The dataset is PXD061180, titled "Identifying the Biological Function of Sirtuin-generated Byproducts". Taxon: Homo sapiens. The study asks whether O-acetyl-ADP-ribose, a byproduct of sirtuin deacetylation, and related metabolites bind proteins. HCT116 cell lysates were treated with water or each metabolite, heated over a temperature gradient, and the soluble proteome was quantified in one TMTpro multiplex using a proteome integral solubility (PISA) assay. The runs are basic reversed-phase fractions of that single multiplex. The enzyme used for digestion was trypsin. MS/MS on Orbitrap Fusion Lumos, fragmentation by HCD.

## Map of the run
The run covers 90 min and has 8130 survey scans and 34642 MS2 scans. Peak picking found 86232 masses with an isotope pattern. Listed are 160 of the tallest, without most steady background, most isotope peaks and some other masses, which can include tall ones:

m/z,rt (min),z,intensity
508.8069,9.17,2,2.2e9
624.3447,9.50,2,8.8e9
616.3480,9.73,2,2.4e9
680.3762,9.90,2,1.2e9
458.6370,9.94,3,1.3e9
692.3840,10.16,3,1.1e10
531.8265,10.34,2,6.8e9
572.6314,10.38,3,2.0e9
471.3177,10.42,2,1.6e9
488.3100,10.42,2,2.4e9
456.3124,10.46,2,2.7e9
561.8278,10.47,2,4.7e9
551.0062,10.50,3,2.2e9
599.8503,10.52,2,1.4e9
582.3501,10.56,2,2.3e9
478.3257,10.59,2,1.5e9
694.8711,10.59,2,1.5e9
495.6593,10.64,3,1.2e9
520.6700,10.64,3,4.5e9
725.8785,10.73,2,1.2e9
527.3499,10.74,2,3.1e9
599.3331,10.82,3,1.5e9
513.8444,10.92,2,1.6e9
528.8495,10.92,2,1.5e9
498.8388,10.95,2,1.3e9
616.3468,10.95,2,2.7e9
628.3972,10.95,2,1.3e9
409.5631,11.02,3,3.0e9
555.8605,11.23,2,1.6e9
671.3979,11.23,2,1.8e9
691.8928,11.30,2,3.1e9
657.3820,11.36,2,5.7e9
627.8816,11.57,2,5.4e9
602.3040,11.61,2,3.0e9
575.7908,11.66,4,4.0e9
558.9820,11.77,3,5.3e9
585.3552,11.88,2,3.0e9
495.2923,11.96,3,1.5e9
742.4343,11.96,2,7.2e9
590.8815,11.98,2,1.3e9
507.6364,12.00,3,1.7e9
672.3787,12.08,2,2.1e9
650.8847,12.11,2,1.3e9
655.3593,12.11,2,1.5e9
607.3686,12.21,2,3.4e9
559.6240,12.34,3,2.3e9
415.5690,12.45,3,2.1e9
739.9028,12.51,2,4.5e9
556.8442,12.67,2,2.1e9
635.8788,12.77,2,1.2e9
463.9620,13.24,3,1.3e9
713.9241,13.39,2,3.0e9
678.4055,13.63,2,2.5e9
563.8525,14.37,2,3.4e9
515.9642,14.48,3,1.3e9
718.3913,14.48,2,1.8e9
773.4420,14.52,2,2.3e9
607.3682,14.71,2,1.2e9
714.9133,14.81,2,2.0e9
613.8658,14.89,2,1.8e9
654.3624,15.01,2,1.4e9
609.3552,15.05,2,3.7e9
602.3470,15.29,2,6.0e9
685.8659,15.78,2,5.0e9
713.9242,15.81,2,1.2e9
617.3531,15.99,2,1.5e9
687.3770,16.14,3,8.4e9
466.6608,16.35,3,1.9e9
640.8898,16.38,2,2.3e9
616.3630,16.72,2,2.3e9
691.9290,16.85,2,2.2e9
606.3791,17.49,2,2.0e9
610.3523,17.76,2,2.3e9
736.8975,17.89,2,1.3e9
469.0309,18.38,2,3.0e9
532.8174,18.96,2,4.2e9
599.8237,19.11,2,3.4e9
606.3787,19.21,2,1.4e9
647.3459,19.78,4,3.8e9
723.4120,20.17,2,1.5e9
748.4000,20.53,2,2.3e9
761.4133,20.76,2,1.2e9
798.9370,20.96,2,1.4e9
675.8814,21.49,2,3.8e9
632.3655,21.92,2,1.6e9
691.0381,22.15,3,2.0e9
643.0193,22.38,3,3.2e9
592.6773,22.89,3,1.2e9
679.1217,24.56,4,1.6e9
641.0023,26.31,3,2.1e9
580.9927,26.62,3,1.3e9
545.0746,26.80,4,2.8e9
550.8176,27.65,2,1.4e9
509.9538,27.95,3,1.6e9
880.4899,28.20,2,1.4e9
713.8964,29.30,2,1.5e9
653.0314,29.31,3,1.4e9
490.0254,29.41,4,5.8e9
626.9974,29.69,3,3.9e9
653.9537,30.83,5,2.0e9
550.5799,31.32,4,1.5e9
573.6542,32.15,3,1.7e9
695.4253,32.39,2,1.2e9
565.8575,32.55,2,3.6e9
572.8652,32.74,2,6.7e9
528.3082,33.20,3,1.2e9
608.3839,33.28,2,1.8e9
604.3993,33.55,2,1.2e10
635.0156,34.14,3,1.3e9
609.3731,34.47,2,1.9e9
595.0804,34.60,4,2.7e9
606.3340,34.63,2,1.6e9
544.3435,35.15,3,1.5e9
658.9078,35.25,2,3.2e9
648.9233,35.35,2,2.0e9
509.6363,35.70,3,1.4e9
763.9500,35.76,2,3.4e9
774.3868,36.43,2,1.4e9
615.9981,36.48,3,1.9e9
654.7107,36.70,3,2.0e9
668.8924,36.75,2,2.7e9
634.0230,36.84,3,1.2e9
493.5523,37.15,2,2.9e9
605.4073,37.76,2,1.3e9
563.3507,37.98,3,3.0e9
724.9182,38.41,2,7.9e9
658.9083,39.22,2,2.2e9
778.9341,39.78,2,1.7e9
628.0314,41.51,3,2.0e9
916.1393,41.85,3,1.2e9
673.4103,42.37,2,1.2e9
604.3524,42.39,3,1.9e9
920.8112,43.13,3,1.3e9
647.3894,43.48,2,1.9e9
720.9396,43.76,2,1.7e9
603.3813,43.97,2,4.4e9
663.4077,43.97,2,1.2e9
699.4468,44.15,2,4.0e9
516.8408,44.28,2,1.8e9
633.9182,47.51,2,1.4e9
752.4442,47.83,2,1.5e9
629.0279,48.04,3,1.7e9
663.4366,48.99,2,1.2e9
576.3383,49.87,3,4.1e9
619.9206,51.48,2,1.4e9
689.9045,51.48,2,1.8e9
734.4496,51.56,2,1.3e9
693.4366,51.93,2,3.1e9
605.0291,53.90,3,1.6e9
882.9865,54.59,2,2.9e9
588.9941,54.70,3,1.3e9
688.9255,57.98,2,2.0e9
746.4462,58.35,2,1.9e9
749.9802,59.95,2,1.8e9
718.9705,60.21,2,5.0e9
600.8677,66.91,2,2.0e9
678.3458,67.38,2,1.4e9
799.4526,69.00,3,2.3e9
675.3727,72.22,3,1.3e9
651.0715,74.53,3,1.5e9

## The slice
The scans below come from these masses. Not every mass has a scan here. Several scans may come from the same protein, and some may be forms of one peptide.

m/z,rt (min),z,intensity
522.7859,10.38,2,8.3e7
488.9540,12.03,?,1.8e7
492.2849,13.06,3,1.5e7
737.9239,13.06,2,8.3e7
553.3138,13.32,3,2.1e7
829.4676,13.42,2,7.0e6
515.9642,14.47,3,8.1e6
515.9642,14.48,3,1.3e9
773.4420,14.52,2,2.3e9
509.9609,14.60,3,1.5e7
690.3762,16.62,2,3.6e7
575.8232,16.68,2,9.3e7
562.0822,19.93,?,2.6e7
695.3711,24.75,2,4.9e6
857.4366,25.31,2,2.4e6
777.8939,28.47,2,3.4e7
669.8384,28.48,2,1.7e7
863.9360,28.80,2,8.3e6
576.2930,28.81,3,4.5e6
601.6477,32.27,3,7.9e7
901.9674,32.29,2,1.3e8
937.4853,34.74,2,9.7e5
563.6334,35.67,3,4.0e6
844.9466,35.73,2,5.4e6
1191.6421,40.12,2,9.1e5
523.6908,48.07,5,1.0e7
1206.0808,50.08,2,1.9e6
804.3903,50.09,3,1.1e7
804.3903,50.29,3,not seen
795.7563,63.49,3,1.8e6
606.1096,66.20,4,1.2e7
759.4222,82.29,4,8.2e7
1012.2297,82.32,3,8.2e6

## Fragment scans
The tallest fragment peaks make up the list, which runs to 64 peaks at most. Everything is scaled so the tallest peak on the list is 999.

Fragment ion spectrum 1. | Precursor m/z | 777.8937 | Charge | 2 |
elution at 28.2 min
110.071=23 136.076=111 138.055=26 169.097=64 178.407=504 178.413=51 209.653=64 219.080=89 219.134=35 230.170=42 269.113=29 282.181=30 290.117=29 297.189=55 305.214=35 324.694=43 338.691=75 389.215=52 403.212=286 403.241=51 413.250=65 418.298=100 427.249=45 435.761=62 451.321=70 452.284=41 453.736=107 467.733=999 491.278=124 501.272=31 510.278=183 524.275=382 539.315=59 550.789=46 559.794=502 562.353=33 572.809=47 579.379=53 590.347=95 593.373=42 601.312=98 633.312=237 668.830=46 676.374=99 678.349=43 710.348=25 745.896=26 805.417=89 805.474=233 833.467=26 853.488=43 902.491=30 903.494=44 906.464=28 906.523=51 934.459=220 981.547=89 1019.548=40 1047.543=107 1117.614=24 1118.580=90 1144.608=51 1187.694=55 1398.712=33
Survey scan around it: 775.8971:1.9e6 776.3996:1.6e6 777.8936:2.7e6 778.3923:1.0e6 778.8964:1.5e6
Peak identities:
219.134 → y2
452.284 → b1
539.315 → b2
676.374 → b3
805.417 → b4
934.459 → b5
467.733 → b5²⁺
1047.543 → b6
524.275 → b6²⁺
1118.580 → b7
559.794 → b7²⁺
633.312 → b8²⁺
668.830 → b9²⁺
550.789 → b7-H2O²⁺
710.348 → b10-H2O²⁺
906.464 → a5
1019.548 → a6
745.896 → p-CH4SO²⁺
219.080 → internal AM[+15.9949]
290.117 → internal AM[+15.9949]A
110.071 → imm. H
305.214 → intact tag
Peptide candidates:
- [+304.2071]-FSHEEIAM[+15.9949]ATV (99%)

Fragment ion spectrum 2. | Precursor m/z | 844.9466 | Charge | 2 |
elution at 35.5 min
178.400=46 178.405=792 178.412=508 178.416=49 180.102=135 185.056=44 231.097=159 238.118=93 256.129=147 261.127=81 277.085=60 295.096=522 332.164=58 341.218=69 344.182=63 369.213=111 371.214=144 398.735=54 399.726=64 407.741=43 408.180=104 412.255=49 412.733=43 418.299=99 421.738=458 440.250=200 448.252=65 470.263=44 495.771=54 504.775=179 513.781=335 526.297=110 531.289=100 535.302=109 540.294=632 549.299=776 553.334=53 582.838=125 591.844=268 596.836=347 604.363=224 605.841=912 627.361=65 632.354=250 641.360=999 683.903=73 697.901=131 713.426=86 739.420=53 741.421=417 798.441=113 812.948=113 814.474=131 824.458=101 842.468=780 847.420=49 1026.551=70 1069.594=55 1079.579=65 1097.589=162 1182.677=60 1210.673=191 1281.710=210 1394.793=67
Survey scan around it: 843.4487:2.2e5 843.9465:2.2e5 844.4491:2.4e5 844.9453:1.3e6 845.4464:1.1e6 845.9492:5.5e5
Peak identities:
295.096 → y2
408.180 → y3
847.420 → y8
418.299 → b1
604.363 → b3
741.421 → b4
842.468 → b5
470.263 → b6²⁺
1026.551 → b7
513.781 → b7²⁺
1097.589 → b8
549.299 → b8²⁺
1210.673 → b9
605.841 → b9²⁺
1281.710 → b10
641.360 → b10²⁺
1394.793 → b11
697.901 → b11²⁺
231.097 → y2-CH4SO
277.085 → y2-H2O
344.182 → y3-CH4SO
824.458 → b5-H2O
504.775 → b7-H2O²⁺
1079.579 → b8-H2O
540.294 → b8-H2O²⁺
596.836 → b9-H2O²⁺
632.354 → b10-H2O²⁺
713.426 → a4
814.474 → a5
1069.594 → a8
1182.677 → a9
812.948 → p-CH4SO²⁺
238.118 → internal PSA-H2O
256.129 → internal PSA
261.127 → internal IM[+15.9949]
332.164 → internal AIM[+15.9949]
369.213 → internal PSAL
440.250 → internal PSALA
553.334 → internal PSALAI
Peptide candidates:
- [+304.2071]-IGEHTPSALAIM[+15.9949]E (99%)

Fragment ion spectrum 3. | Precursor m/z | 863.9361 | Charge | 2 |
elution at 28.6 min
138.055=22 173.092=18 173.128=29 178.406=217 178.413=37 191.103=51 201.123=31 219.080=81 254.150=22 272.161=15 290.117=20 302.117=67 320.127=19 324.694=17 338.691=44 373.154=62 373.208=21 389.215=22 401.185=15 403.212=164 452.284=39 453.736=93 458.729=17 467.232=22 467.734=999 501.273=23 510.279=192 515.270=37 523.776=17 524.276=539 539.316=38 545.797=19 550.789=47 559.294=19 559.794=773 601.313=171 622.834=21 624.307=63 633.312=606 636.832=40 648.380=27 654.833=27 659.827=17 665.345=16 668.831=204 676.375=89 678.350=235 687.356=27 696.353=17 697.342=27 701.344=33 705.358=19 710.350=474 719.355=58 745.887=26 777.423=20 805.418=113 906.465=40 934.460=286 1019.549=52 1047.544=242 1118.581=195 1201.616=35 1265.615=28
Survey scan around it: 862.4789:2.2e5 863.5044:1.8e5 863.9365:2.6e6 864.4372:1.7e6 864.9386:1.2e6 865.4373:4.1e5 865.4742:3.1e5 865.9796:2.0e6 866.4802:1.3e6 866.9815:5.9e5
Compared with scan 1, this peptide measures about 172.08 Da heavier. Recurring here: scan 1's b4, b5, b6, b6²⁺, b7, b7²⁺, b8²⁺ and b9²⁺.
Peak identities:
191.103 → y2
452.284 → b1
539.316 → b2
676.375 → b3
805.418 → b4
934.460 → b5
1047.544 → b6
524.276 → b6²⁺
1118.581 → b7
559.794 → b7²⁺
1265.615 → b8
633.312 → b8²⁺
668.831 → b9²⁺
719.355 → b10²⁺
173.092 → y2-H2O
272.161 → y3-H2O
373.208 → y4-H2O
515.270 → b6-H2O²⁺
550.789 → b7-H2O²⁺
1201.616 → b8-CH4SO
624.307 → b8-H2O²⁺
659.827 → b9-H2O²⁺
710.350 → b10-H2O²⁺
648.380 → a3
777.423 → a4
906.465 → a5
1019.549 → a6
173.128 → internal TV-CO
201.123 → internal TV
219.080 → internal AM[+15.9949]
290.117 → internal AM[+15.9949]A
302.117 → internal M[+15.9949]AT-H2O
320.127 → internal M[+15.9949]AT
Peptide candidates:
- [+304.2071]-FSHEEIAM[+15.9949]ATVTA (99%)

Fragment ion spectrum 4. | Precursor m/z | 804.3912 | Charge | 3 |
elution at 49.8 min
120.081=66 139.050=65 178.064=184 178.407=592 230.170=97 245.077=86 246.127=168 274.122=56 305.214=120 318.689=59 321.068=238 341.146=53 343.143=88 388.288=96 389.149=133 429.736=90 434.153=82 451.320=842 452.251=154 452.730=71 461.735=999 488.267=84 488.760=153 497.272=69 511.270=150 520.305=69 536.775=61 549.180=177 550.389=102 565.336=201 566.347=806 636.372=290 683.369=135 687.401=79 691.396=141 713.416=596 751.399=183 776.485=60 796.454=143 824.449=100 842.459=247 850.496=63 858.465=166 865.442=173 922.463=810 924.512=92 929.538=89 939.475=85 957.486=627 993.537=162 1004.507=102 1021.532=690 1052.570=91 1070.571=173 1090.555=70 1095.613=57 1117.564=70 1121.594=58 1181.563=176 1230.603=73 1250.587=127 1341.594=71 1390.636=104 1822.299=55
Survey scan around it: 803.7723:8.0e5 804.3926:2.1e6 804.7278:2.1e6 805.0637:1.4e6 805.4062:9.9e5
Peak identities:
451.320 → y1
566.347 → y2
713.416 → y3
842.459 → y4
957.486 → y5
1070.571 → y6
1230.603 → y7
1390.636 → y8
452.251 → b1
565.336 → b2
636.372 → b3
751.399 → b4
865.442 → b5
922.463 → b6
1021.532 → b7
1181.563 → b8
1341.594 → b9
824.449 → y4-H2O
939.475 → y5-H2O
687.401 → b4-CH4SO
858.465 → b6-CH4SO
1004.507 → b7-NH3
1117.564 → b8-CH4SO
993.537 → a7
245.077 → internal DE
246.127 → internal C[+57.0215]I-CO
274.122 → internal C[+57.0215]I
321.068 → internal C[+57.0215]C[+57.0215]
389.149 → internal C[+57.0215]ID
434.153 → internal C[+57.0215]C[+57.0215]I
549.180 → internal C[+57.0215]C[+57.0215]ID
120.081 → imm. F
305.214 → intact tag
Peptide candidates:
- [+304.2071]-M[+15.9949]LADNGVC[+57.0215]C[+57.0215]IDEFDK[+304.2071] (99%)

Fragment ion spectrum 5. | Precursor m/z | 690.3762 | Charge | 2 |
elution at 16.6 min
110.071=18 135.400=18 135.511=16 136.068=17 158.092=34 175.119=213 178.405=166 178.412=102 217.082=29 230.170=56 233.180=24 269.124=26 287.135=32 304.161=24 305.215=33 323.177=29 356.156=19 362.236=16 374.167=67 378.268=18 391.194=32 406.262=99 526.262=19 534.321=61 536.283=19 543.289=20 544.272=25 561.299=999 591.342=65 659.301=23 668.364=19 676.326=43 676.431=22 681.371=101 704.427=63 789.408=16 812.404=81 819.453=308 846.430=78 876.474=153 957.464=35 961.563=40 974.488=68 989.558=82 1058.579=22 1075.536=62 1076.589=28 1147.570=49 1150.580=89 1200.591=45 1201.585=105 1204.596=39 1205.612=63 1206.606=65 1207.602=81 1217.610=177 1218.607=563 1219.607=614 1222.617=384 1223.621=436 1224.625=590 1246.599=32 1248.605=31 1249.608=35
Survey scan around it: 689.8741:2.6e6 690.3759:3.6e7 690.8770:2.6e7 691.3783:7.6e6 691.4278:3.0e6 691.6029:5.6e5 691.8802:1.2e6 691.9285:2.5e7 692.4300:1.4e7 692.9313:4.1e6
Peak identities:
175.119 → y1
304.161 → y2
391.194 → y3
561.299 → y5
676.326 → y6
789.408 → y7
846.430 → y8
974.488 → y9
406.262 → b1
534.321 → b2
591.342 → b3
704.427 → b4
819.453 → b5
876.474 → b6
989.558 → b7
1076.589 → b8
158.092 → y1-NH3
287.135 → y2-NH3
374.167 → y3-NH3
543.289 → y5-H2O
544.272 → y5-NH3
659.301 → y6-NH3
957.464 → y9-NH3
1058.579 → b8-H2O
378.268 → a1
676.431 → a4
961.563 → a7
681.371 → p-H2O²⁺
305.215 → intact tag
Peptide candidates:
- [+304.2071]-TQGLDGLSER (99%)

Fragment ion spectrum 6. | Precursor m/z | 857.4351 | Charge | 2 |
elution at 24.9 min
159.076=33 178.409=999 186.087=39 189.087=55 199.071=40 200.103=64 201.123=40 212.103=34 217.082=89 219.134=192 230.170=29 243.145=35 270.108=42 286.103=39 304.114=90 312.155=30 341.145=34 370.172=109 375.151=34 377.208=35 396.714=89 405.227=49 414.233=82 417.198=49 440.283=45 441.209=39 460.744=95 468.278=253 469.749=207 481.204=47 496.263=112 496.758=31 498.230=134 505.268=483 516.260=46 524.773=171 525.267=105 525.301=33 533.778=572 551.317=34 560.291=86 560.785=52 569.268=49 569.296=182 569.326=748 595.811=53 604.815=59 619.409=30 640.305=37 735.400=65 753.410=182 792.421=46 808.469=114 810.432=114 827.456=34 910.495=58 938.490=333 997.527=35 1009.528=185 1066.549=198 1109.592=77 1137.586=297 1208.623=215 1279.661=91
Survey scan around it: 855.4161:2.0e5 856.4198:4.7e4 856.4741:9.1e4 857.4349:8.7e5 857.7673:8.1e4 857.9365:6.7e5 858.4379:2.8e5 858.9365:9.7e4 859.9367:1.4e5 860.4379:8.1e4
Peak identities:
219.134 → y2
468.278 → b1
569.326 → b2
753.410 → b4
810.432 → b5
938.490 → b6
1009.528 → b7
1066.549 → b8
1137.586 → b9
1208.623 → b10
1279.661 → b11
201.123 → y2-H2O
417.198 → y4-H2O
551.317 → b2-H2O
735.400 → b4-H2O
792.421 → b5-H2O
440.283 → a1
910.495 → a6
1109.592 → a9
200.103 → internal AGA
286.103 → internal SES-H2O
304.114 → internal SES
370.172 → internal PSGQ
375.151 → internal ASES
441.209 → internal PSGQA
498.230 → internal PSGQAG
Peptide candidates:
- [+304.2071]-YTPSGQAGAAASESL (99%)

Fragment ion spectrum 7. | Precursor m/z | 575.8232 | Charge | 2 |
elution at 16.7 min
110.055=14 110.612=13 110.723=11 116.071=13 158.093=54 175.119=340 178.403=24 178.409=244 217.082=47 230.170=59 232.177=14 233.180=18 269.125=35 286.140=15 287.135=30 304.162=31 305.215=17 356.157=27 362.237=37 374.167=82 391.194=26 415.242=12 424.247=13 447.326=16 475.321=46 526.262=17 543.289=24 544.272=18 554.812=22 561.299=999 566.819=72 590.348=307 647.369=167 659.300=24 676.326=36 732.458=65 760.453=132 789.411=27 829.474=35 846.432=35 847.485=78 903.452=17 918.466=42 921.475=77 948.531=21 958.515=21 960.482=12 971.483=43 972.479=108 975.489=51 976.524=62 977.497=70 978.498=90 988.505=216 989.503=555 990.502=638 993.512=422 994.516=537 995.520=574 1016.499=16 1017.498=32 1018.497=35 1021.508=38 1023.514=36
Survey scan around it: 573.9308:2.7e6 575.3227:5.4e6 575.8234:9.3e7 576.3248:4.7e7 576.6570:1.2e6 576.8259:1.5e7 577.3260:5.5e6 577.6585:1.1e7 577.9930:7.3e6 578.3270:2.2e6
Against scan 5, the neutral mass is about 229.11 Da lighter. Recurring here: that scan's y1, y2, y3, y5, y6 and y7. Moved by the same mass: scan 5's b3 to 362.237 (b1 here), b4 to 475.321 (b2 here), b5 to 590.348 (b3 here), b6 to 647.369 (b4 here), b7 to 760.453 (b5 here).
Peak identities:
175.119 → y1
304.162 → y2
391.194 → y3
561.299 → y5
676.326 → y6
789.411 → y7
362.237 → b1
475.321 → b2
590.348 → b3
647.369 → b4
760.453 → b5
847.485 → b6
976.524 → b7
158.093 → y1-NH3
287.135 → y2-NH3
374.167 → y3-NH3
543.289 → y5-H2O
544.272 → y5-NH3
659.300 → y6-NH3
829.474 → b6-H2O
958.515 → b7-H2O
447.326 → a2
732.458 → a5
948.531 → a7
566.819 → p-H2O²⁺
286.140 → internal LDG
305.215 → intact tag
Peptide candidates:
- [+304.2071]-GLDGLSER (99%)

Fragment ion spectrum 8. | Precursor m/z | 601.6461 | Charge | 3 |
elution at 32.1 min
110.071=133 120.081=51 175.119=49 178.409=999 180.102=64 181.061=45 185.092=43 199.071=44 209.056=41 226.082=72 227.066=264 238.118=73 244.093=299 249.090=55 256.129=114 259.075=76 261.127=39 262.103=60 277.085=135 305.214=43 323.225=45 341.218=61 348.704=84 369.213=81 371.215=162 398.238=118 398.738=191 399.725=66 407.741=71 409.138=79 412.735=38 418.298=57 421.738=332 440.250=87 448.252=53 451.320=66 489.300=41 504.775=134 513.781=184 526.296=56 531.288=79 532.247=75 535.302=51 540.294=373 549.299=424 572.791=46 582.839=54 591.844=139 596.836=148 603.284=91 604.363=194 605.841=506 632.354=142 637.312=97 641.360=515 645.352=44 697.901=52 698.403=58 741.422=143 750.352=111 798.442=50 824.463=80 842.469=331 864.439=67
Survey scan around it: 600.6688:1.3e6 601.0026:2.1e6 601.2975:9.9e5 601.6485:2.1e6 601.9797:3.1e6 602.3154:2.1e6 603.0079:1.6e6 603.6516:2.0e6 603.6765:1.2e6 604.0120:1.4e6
Against scan 2, this peptide measures about 114.04 Da heavier. Shared peaks include that scan's b3, b4, b5, b7²⁺, b8²⁺, b9²⁺, b10²⁺ and b11²⁺. Shifted by that mass: scan 2's y2 to 409.138 (y3 here).
Peak identities:
262.103 → y2
409.138 → y3
418.298 → b1
604.363 → b3
741.422 → b4
371.215 → b4²⁺
842.469 → b5
421.738 → b5²⁺
513.781 → b7²⁺
549.299 → b8²⁺
605.841 → b9²⁺
641.360 → b10²⁺
697.901 → b11²⁺
244.093 → y2-H2O
824.463 → b5-H2O
412.735 → b5-H2O²⁺
504.775 → b7-H2O²⁺
540.294 → b8-H2O²⁺
596.836 → b9-H2O²⁺
632.354 → b10-H2O²⁺
185.092 → internal PS
238.118 → internal PSA-H2O
249.090 → internal M[+15.9949]E-CO
256.129 → internal PSA
259.075 → internal M[+15.9949]E-H2O
261.127 → internal IM[+15.9949]
277.085 → internal M[+15.9949]E
369.213 → internal PSAL
440.250 → internal PSALA
110.071 → imm. H
305.214 → intact tag
698.403 → b11²⁺ 13C
Peptide candidates:
- [+304.2071]-IGEHTPSALAIM[+15.9949]EN (99%)

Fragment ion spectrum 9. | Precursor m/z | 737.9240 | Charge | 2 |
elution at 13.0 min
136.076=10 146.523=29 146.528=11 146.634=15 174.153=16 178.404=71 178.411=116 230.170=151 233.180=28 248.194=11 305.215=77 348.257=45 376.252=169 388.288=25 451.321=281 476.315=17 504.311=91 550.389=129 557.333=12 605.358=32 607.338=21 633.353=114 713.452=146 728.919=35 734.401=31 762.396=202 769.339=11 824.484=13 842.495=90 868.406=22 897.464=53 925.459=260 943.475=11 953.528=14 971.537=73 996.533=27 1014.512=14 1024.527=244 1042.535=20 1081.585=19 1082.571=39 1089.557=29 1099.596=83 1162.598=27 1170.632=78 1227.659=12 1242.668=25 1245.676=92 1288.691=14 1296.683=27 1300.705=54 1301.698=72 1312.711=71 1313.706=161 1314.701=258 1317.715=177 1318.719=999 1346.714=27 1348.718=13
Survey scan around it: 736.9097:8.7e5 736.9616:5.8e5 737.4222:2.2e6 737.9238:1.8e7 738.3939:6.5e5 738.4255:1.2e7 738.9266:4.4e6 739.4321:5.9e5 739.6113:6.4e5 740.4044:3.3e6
Peak identities:
451.321 → y1
550.389 → y2
713.452 → y3
842.495 → y4
971.537 → y5
1099.596 → y6
376.252 → b1
504.311 → b2
633.353 → b3
762.396 → b4
925.459 → b5
1024.527 → b6
824.484 → y4-H2O
953.528 → y5-H2O
1081.585 → y6-H2O
1082.571 → y6-NH3
348.257 → a1
476.315 → a2
605.358 → a3
734.401 → a4
897.464 → a5
996.533 → a6
728.919 → p-H2O²⁺
136.076 → imm. Y
305.215 → intact tag
Peptide candidates:
- [+304.2071]-AQEEYVK[+304.2071] (99%)

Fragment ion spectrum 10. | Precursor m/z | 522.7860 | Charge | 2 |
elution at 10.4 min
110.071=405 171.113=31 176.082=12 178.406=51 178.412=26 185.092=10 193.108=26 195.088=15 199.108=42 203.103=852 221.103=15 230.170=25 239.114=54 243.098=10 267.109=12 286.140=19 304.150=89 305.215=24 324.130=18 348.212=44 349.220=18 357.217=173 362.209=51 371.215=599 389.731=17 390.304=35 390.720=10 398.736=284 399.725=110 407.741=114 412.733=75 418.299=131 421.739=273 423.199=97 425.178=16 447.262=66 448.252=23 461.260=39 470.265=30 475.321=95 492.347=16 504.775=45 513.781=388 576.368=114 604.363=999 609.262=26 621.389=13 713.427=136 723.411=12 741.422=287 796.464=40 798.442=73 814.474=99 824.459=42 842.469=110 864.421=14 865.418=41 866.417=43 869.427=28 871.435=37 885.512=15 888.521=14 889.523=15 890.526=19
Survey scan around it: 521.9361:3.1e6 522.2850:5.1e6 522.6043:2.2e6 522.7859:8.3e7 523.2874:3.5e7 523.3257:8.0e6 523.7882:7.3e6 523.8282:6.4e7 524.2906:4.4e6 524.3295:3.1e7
Against scan 2, the neutral mass is about 644.32 Da lighter. Recurring here: that scan's b1, b3, b4, b5 and b6²⁺. Shifted by that mass: that scan's y8 to 203.103 (y2 here).
Peak identities:
203.103 → y2
304.150 → y3
418.299 → b1
475.321 → b2
604.363 → b3
741.422 → b4
371.215 → b4²⁺
842.469 → b5
421.739 → b5²⁺
470.265 → b6²⁺
185.092 → y2-H2O
286.140 → y3-H2O
423.199 → y4-H2O
609.262 → y6-H2O
723.411 → b4-H2O
362.209 → b4-H2O²⁺
824.459 → b5-H2O
412.733 → b5-H2O²⁺
461.260 → b6-H2O²⁺
390.304 → a1
576.368 → a3
713.427 → a4
814.474 → a5
513.781 → p-H2O²⁺
171.113 → internal TP-CO
199.108 → internal TP
221.103 → internal HT-H2O
239.114 → internal HT
267.109 → internal EH
324.130 → internal GEH
425.178 → internal GEHT
110.071 → imm. H
305.215 → intact tag
Peptide candidates:
- [+304.2071]-IGEHTPS (98%)

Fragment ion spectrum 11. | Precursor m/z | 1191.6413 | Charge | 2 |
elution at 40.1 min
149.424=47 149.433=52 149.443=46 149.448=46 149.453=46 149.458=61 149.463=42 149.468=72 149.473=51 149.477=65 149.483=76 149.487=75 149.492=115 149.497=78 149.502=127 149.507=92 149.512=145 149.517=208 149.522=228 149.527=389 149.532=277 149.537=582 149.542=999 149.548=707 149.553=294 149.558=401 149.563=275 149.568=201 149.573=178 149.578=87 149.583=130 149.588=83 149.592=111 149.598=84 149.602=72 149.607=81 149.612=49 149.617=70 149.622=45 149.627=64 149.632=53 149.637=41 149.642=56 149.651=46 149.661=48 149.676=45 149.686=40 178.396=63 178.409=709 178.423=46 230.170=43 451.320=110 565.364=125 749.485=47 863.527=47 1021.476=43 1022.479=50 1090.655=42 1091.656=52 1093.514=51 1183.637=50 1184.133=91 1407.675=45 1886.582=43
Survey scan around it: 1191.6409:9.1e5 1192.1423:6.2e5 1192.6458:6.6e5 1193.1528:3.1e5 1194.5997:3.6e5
Peak identities:
451.320 → y1
565.364 → y2
749.485 → y4
863.527 → y5
1090.655 → y7
1021.476 → b7
1022.479 → b7 13C
1091.656 → y7 13C
Peptide candidates:
- [+304.2071]-GGQSEEEASINLNAINK[+304.2071] (80%)

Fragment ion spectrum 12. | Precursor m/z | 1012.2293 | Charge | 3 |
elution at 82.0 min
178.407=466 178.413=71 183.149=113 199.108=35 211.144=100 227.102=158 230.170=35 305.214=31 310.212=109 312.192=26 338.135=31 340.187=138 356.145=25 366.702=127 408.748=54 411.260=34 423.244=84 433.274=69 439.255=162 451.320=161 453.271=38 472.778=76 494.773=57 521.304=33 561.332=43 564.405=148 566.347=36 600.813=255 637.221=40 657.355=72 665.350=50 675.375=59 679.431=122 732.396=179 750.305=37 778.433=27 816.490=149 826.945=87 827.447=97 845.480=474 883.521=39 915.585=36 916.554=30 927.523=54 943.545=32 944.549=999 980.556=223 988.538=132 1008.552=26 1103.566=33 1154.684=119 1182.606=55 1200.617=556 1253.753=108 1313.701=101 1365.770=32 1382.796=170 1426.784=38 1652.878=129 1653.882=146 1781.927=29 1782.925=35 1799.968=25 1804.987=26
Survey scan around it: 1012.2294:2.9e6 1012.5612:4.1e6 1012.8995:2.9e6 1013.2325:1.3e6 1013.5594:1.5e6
Peak identities:
451.320 → y1
564.405 → y2
679.431 → y3
816.490 → y4
408.748 → y4²⁺
988.538 → y6
494.773 → y6²⁺
1103.566 → y7
1200.617 → y8
600.813 → y8²⁺
1313.701 → y9
657.355 → y9²⁺
1426.784 → y10
1652.878 → y12
826.945 → y12²⁺
1781.927 → y13
433.274 → b1
561.332 → b2
675.375 → b3
732.396 → b4
845.480 → b5
944.549 → b6
1154.684 → b8
1253.753 → b9
1382.796 → b10
1182.606 → y8-H2O
927.523 → b6-NH3
1365.770 → b10-NH3
916.554 → a6
183.149 → internal PI-CO
199.108 → internal EP-CO
211.144 → internal PI
227.102 → internal EP
310.212 → internal IVP
338.135 → internal EPE-H2O
340.187 → internal PEI
356.145 → internal EPE
439.255 → internal PIVE
453.271 → internal PEIL
637.221 → internal PDGDHD
665.350 → internal PIVEPE
305.214 → intact tag
827.447 → y12²⁺ 13C
1653.882 → y12 13C
1782.925 → y13 13C
Peptide candidates:
- [+304.2071]-QQNGIVPIVEPEILPDGDHDLK[+304.2071] (99%)

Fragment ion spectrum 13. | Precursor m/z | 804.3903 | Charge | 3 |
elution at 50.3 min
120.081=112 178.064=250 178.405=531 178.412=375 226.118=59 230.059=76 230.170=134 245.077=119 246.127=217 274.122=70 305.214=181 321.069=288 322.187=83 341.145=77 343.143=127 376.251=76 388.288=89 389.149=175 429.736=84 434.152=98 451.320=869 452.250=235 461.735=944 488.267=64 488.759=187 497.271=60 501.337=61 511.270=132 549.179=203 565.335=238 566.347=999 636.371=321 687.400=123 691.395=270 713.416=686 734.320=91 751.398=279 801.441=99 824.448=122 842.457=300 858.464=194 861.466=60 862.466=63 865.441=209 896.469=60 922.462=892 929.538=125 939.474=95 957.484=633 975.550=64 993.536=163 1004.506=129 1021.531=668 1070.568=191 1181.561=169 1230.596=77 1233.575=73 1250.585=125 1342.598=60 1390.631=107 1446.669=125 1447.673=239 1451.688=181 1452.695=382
Same precursor as scan 4. The peaks in common include scan 4's y1, y2, y3, y4, y5, y6, y7 and y8.
Peak identities:
451.320 → y1
566.347 → y2
713.416 → y3
842.457 → y4
957.484 → y5
1070.568 → y6
1230.596 → y7
1390.631 → y8
452.250 → b1
565.335 → b2
636.371 → b3
751.398 → b4
865.441 → b5
922.462 → b6
1021.531 → b7
1181.561 → b8
824.448 → y4-H2O
939.474 → y5-H2O
501.337 → b2-CH4SO
687.400 → b4-CH4SO
801.441 → b5-CH4SO
858.464 → b6-CH4SO
1004.506 → b7-NH3
993.536 → a7
245.077 → internal DE
246.127 → internal C[+57.0215]I-CO
274.122 → internal C[+57.0215]I
321.069 → internal C[+57.0215]C[+57.0215]
389.149 → internal C[+57.0215]ID
434.152 → internal C[+57.0215]C[+57.0215]I
549.179 → internal C[+57.0215]C[+57.0215]ID
120.081 → imm. F
305.214 → intact tag
Peptide candidates:
- [+304.2071]-M[+15.9949]LADNGVC[+57.0215]C[+57.0215]IDEFDK[+304.2071] (99%)

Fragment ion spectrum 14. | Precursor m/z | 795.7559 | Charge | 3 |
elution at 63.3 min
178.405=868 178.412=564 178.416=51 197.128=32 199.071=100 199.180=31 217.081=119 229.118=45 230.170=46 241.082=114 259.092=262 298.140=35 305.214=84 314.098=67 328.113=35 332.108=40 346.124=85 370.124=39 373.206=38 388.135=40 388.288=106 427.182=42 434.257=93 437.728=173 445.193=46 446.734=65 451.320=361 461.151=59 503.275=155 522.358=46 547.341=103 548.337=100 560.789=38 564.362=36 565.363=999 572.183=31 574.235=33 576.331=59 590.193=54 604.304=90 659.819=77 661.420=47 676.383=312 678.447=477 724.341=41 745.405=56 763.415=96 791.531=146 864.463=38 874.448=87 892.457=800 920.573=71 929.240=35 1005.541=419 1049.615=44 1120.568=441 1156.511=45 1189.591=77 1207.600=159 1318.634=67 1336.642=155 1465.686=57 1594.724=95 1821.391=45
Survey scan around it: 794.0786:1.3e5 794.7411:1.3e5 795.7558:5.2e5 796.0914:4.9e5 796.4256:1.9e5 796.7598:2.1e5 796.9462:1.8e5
Peak identities:
451.320 → y1
565.363 → y2
678.447 → y3
791.531 → y4
920.573 → y5
1049.615 → y6
434.257 → b1
547.341 → b2
676.383 → b3
763.415 → b4
892.457 → b5
1005.541 → b6
1120.568 → b7
1207.600 → b8
1336.642 → b9
1465.686 → b10
1594.724 → b11
548.337 → y2-NH3
661.420 → y3-NH3
745.405 → b4-H2O
874.448 → b5-H2O
1189.591 → b8-H2O
1318.634 → b9-H2O
864.463 → a5
199.071 → internal ES-H2O
217.081 → internal ES
229.118 → internal ID
241.082 → internal EE-H2O
259.092 → internal EE
314.098 → internal DSE-H2O
328.113 → internal ESE-H2O
332.108 → internal DSE
346.124 → internal ESE
370.124 → internal EEE-H2O
388.135 → internal EEE
445.193 → internal SEID
461.151 → internal DSEE
305.214 → intact tag
Peptide candidates:
- [+304.2071]-EIESEIDSEEELINK[+304.2071] (99%)

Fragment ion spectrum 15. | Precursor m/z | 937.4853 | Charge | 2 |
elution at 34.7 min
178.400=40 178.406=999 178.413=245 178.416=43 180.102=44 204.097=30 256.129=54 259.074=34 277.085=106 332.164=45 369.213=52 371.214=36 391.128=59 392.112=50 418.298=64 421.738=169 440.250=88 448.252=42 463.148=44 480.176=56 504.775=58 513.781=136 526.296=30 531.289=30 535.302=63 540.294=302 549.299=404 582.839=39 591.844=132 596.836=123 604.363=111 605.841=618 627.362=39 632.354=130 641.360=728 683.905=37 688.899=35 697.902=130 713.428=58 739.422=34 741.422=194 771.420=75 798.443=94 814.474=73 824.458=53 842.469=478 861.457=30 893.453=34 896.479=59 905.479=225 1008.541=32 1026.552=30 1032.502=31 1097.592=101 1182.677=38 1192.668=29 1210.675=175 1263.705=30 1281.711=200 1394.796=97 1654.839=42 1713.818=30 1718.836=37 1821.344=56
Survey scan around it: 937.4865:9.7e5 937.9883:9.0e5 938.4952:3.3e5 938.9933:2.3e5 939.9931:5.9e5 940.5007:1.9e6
Compared with scan 8, the neutral mass is about 71.04 Da heavier. The peaks in common include scan 8's b3, b4, b5, b7²⁺, b8²⁺, b9²⁺, b10²⁺ and b11²⁺. Shifted by that mass: that scan's y3 to 480.176 (y4 here).
Peak identities:
204.097 → y2
480.176 → y4
1032.502 → y10
418.298 → b1
604.363 → b3
741.422 → b4
842.469 → b5
1026.552 → b7
513.781 → b7²⁺
1097.592 → b8
549.299 → b8²⁺
1210.675 → b9
605.841 → b9²⁺
1281.711 → b10
641.360 → b10²⁺
1394.796 → b11
697.902 → b11²⁺
771.420 → b12²⁺
463.148 → y4-NH3
824.458 → b5-H2O
1008.541 → b7-H2O
504.775 → b7-H2O²⁺
540.294 → b8-H2O²⁺
1192.668 → b9-H2O
596.836 → b9-H2O²⁺
1263.705 → b10-H2O
632.354 → b10-H2O²⁺
688.899 → b11-H2O²⁺
713.428 → a4
814.474 → a5
1182.677 → a9
256.129 → internal PSA
259.074 → internal M[+15.9949]E-H2O
277.085 → internal M[+15.9949]E
332.164 → internal AIM[+15.9949]
369.213 → internal PSAL
391.128 → internal M[+15.9949]EN
440.250 → internal PSALA
Peptide candidates:
- [+304.2071]-IGEHTPSALAIM[+15.9949]ENA (99%)

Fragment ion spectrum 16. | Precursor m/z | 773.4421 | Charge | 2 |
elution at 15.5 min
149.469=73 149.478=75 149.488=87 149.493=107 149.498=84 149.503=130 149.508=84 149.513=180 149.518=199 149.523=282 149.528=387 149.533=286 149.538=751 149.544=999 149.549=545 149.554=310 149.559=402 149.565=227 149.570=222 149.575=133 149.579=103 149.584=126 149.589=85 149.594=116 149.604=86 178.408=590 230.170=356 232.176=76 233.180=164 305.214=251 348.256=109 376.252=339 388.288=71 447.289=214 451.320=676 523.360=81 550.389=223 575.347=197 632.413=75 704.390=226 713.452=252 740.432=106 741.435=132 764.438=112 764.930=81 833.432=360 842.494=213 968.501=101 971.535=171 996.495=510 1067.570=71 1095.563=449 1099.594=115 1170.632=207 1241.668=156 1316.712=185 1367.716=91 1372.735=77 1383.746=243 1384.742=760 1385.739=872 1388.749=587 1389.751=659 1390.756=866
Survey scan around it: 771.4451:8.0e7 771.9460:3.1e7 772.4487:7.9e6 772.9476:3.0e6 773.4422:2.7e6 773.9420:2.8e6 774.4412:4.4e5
Relative to scan 9, this peptide measures about 71.04 Da heavier. The peaks in common include scan 9's b1, y1, y2, y3, y4, y5 and y6. Moved by the same mass: scan 9's b2 to 575.347 (b3 here), b3 to 704.390 (b4 here), b4 to 833.432 (b5 here), b5 to 996.495 (b6 here), b6 to 1095.563 (b7 here).
Peak identities:
451.320 → y1
550.389 → y2
713.452 → y3
842.494 → y4
971.535 → y5
1099.594 → y6
1170.632 → y7
376.252 → b1
447.289 → b2
575.347 → b3
704.390 → b4
833.432 → b5
996.495 → b6
1095.563 → b7
348.256 → a1
968.501 → a6
1067.570 → a7
764.438 → p-H2O²⁺
764.930 → p-NH3²⁺
305.214 → intact tag
Peptide candidates:
- [+304.2071]-AAQEEYVK[+304.2071] (99%)

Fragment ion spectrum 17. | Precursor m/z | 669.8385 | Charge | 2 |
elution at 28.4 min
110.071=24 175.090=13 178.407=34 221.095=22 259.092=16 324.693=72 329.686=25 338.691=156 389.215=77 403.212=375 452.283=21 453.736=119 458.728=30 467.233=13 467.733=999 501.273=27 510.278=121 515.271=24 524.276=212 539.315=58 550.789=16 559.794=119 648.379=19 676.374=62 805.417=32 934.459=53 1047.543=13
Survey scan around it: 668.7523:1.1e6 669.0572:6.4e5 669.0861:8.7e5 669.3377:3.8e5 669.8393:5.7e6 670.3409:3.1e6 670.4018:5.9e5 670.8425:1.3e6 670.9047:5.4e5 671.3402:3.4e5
Against scan 1, the neutral mass is about 216.11 Da lighter. The two peak together, so the shorter may have broken off the longer in the ion source. The peaks in common include that scan's b2, b3, b4, b5, b5²⁺, b6, b6²⁺ and b7²⁺.
Peak identities:
221.095 → y2
452.283 → b1
539.315 → b2
676.374 → b3
805.417 → b4
403.212 → b4²⁺
934.459 → b5
467.733 → b5²⁺
1047.543 → b6
524.276 → b6²⁺
559.794 → b7²⁺
458.728 → b5-H2O²⁺
515.271 → b6-H2O²⁺
550.789 → b7-H2O²⁺
648.379 → a3
259.092 → internal EE
110.071 → imm. H
Peptide candidates:
- [+304.2071]-FSHEEIAMA (99%)

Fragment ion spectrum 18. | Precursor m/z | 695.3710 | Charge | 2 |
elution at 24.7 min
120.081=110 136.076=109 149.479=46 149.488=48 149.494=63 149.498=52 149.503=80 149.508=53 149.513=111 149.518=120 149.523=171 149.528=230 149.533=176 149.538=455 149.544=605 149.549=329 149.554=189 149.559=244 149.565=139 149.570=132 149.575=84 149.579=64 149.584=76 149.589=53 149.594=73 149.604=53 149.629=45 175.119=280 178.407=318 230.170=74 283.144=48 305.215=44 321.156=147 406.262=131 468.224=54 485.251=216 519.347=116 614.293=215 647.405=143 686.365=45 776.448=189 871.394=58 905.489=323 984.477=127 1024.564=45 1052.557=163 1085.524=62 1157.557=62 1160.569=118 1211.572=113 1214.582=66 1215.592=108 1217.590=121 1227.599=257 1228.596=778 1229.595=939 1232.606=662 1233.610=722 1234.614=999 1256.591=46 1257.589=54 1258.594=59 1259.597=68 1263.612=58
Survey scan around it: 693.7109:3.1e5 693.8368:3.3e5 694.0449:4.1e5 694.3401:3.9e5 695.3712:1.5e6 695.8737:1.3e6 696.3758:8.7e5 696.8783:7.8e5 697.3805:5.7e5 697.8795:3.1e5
Peak identities:
175.119 → y1
485.251 → y3
614.293 → y4
871.394 → y6
984.477 → y7
406.262 → b1
519.347 → b2
647.405 → b3
776.448 → b4
905.489 → b5
1052.557 → b6
321.156 → y2-NH3
468.224 → y3-NH3
1024.564 → a6
686.365 → p-H2O²⁺
120.081 → imm. F
136.076 → imm. Y
305.215 → intact tag
Peptide candidates:
- [+304.2071]-TIQEEFYR (99%)

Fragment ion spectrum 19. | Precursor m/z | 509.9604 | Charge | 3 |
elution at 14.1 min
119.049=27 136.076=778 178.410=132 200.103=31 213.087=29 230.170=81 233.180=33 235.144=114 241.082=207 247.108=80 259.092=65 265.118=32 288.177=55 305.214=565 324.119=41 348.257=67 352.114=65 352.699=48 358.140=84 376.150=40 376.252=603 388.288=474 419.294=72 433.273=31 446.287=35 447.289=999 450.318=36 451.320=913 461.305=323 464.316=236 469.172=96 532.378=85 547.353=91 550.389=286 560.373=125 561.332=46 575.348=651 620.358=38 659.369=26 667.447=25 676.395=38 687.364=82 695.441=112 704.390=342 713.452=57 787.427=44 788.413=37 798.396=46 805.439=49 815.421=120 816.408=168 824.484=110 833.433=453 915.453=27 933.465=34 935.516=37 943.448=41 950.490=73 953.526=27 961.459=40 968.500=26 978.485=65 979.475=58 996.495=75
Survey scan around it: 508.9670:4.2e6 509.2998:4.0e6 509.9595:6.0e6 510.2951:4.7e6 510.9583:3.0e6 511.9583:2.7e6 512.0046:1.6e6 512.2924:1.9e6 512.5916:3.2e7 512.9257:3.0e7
Peak identities: none made
Peptide candidates: no reliable match

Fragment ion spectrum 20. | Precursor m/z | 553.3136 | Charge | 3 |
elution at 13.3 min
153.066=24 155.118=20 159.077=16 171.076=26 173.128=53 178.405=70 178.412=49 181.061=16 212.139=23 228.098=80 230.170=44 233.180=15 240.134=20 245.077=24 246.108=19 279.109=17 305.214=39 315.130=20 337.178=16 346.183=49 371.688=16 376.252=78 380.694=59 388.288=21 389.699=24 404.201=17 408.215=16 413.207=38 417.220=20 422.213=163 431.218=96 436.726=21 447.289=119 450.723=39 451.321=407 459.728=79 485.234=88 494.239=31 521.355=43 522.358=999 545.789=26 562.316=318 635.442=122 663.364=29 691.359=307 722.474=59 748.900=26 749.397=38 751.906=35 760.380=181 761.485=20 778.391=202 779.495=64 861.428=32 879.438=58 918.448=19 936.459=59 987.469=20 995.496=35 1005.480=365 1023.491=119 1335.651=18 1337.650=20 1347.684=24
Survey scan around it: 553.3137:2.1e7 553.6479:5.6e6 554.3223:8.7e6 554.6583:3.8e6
Peak identities:
451.321 → y1
522.358 → y2
635.442 → y3
722.474 → y4
779.495 → y5
376.252 → b1
447.289 → b2
562.316 → b3
691.359 → b4
778.391 → b5
879.438 → b6
936.459 → b7
1023.491 → b8
761.485 → y5-H2O
760.380 → b5-H2O
861.428 → b6-H2O
918.448 → b7-H2O
1005.480 → b8-H2O
663.364 → a4
995.496 → a8
159.077 → internal TG
228.098 → internal STG-H2O
245.077 → internal DE
246.108 → internal STG
305.214 → intact tag
Peptide candidates:
- [+304.2071]-AADESTGSIAK[+304.2071] (99%)

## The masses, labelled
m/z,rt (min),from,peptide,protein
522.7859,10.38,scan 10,[+304.2071]-IGEHTPS,ALDOA
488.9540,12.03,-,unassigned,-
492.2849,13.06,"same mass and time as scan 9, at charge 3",[+304.2071]-AQEEYVK[+304.2071],ALDOA
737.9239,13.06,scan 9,[+304.2071]-AQEEYVK[+304.2071],ALDOA
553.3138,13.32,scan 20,[+304.2071]-AADESTGSIAK[+304.2071],ALDOA
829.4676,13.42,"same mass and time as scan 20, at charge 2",[+304.2071]-AADESTGSIAK[+304.2071],ALDOA
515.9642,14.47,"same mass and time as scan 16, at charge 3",[+304.2071]-AAQEEYVK[+304.2071],ALDOA
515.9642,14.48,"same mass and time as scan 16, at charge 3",[+304.2071]-AAQEEYVK[+304.2071],ALDOA
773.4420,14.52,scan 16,[+304.2071]-AAQEEYVK[+304.2071],ALDOA
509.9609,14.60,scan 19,unassigned,-
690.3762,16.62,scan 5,[+304.2071]-TQGLDGLSER,ALDOA (or a close relative)
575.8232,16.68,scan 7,[+304.2071]-GLDGLSER,ALDOA (or a close relative)
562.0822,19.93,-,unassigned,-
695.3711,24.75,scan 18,[+304.2071]-TIQEEFYR,MCM6
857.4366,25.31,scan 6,[+304.2071]-YTPSGQAGAAASESL,ALDOA
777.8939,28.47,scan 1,[+304.2071]-FSHEEIAM[+15.9949]ATV,ALDOA
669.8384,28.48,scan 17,[+304.2071]-FSHEEIAMA,ALDOA
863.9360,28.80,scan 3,[+304.2071]-FSHEEIAM[+15.9949]ATVTA,ALDOA
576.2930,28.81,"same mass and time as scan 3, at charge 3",[+304.2071]-FSHEEIAM[+15.9949]ATVTA,ALDOA
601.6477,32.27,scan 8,[+304.2071]-IGEHTPSALAIM[+15.9949]EN,ALDOA
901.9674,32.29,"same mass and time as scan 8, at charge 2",[+304.2071]-IGEHTPSALAIM[+15.9949]EN,ALDOA
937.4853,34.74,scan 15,[+304.2071]-IGEHTPSALAIM[+15.9949]ENA,ALDOA
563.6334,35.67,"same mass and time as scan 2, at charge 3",[+304.2071]-IGEHTPSALAIM[+15.9949]E,ALDOA
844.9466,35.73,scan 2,[+304.2071]-IGEHTPSALAIM[+15.9949]E,ALDOA
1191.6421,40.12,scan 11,[+304.2071]-GGQSEEEASINLNAINK[+304.2071] (uncertain),"ALDOA, if the peptide is right"
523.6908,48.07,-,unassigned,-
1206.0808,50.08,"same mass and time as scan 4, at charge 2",[+304.2071]-M[+15.9949]LADNGVC[+57.0215]C[+57.0215]IDEFDK[+304.2071],MCM6
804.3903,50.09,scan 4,[+304.2071]-M[+15.9949]LADNGVC[+57.0215]C[+57.0215]IDEFDK[+304.2071],MCM6
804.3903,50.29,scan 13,[+304.2071]-M[+15.9949]LADNGVC[+57.0215]C[+57.0215]IDEFDK[+304.2071],MCM6
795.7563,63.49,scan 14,[+304.2071]-EIESEIDSEEELINK[+304.2071],MCM6
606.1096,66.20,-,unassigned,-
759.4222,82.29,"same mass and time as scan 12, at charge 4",[+304.2071]-QQNGIVPIVEPEILPDGDHDLK[+304.2071],ALDOA (or a close relative)
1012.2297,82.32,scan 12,[+304.2071]-QQNGIVPIVEPEILPDGDHDLK[+304.2071],ALDOA (or a close relative)

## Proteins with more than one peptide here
- Scans 1, 2, 3, 5, 6, 7, 8, 9, 10, 12, 15, 16, 17 and 20: 14 peptides of Fructose-bisphosphate aldolase A (ALDOA, P04075). These scans cover residues 32-42, 125-134, 154-168, 179-200, 244-256, 323-330 and 343-357 of its 364 residues. 3 of the peptides could also come from a close relative. Scan 11 may belong here too.
- Scans 4, 13, 14 and 18: 3 peptides of DNA replication licensing factor MCM6 (MCM6, Q14566). These scans cover residues 78-85, 450-464 and 755-769 of its 821 residues.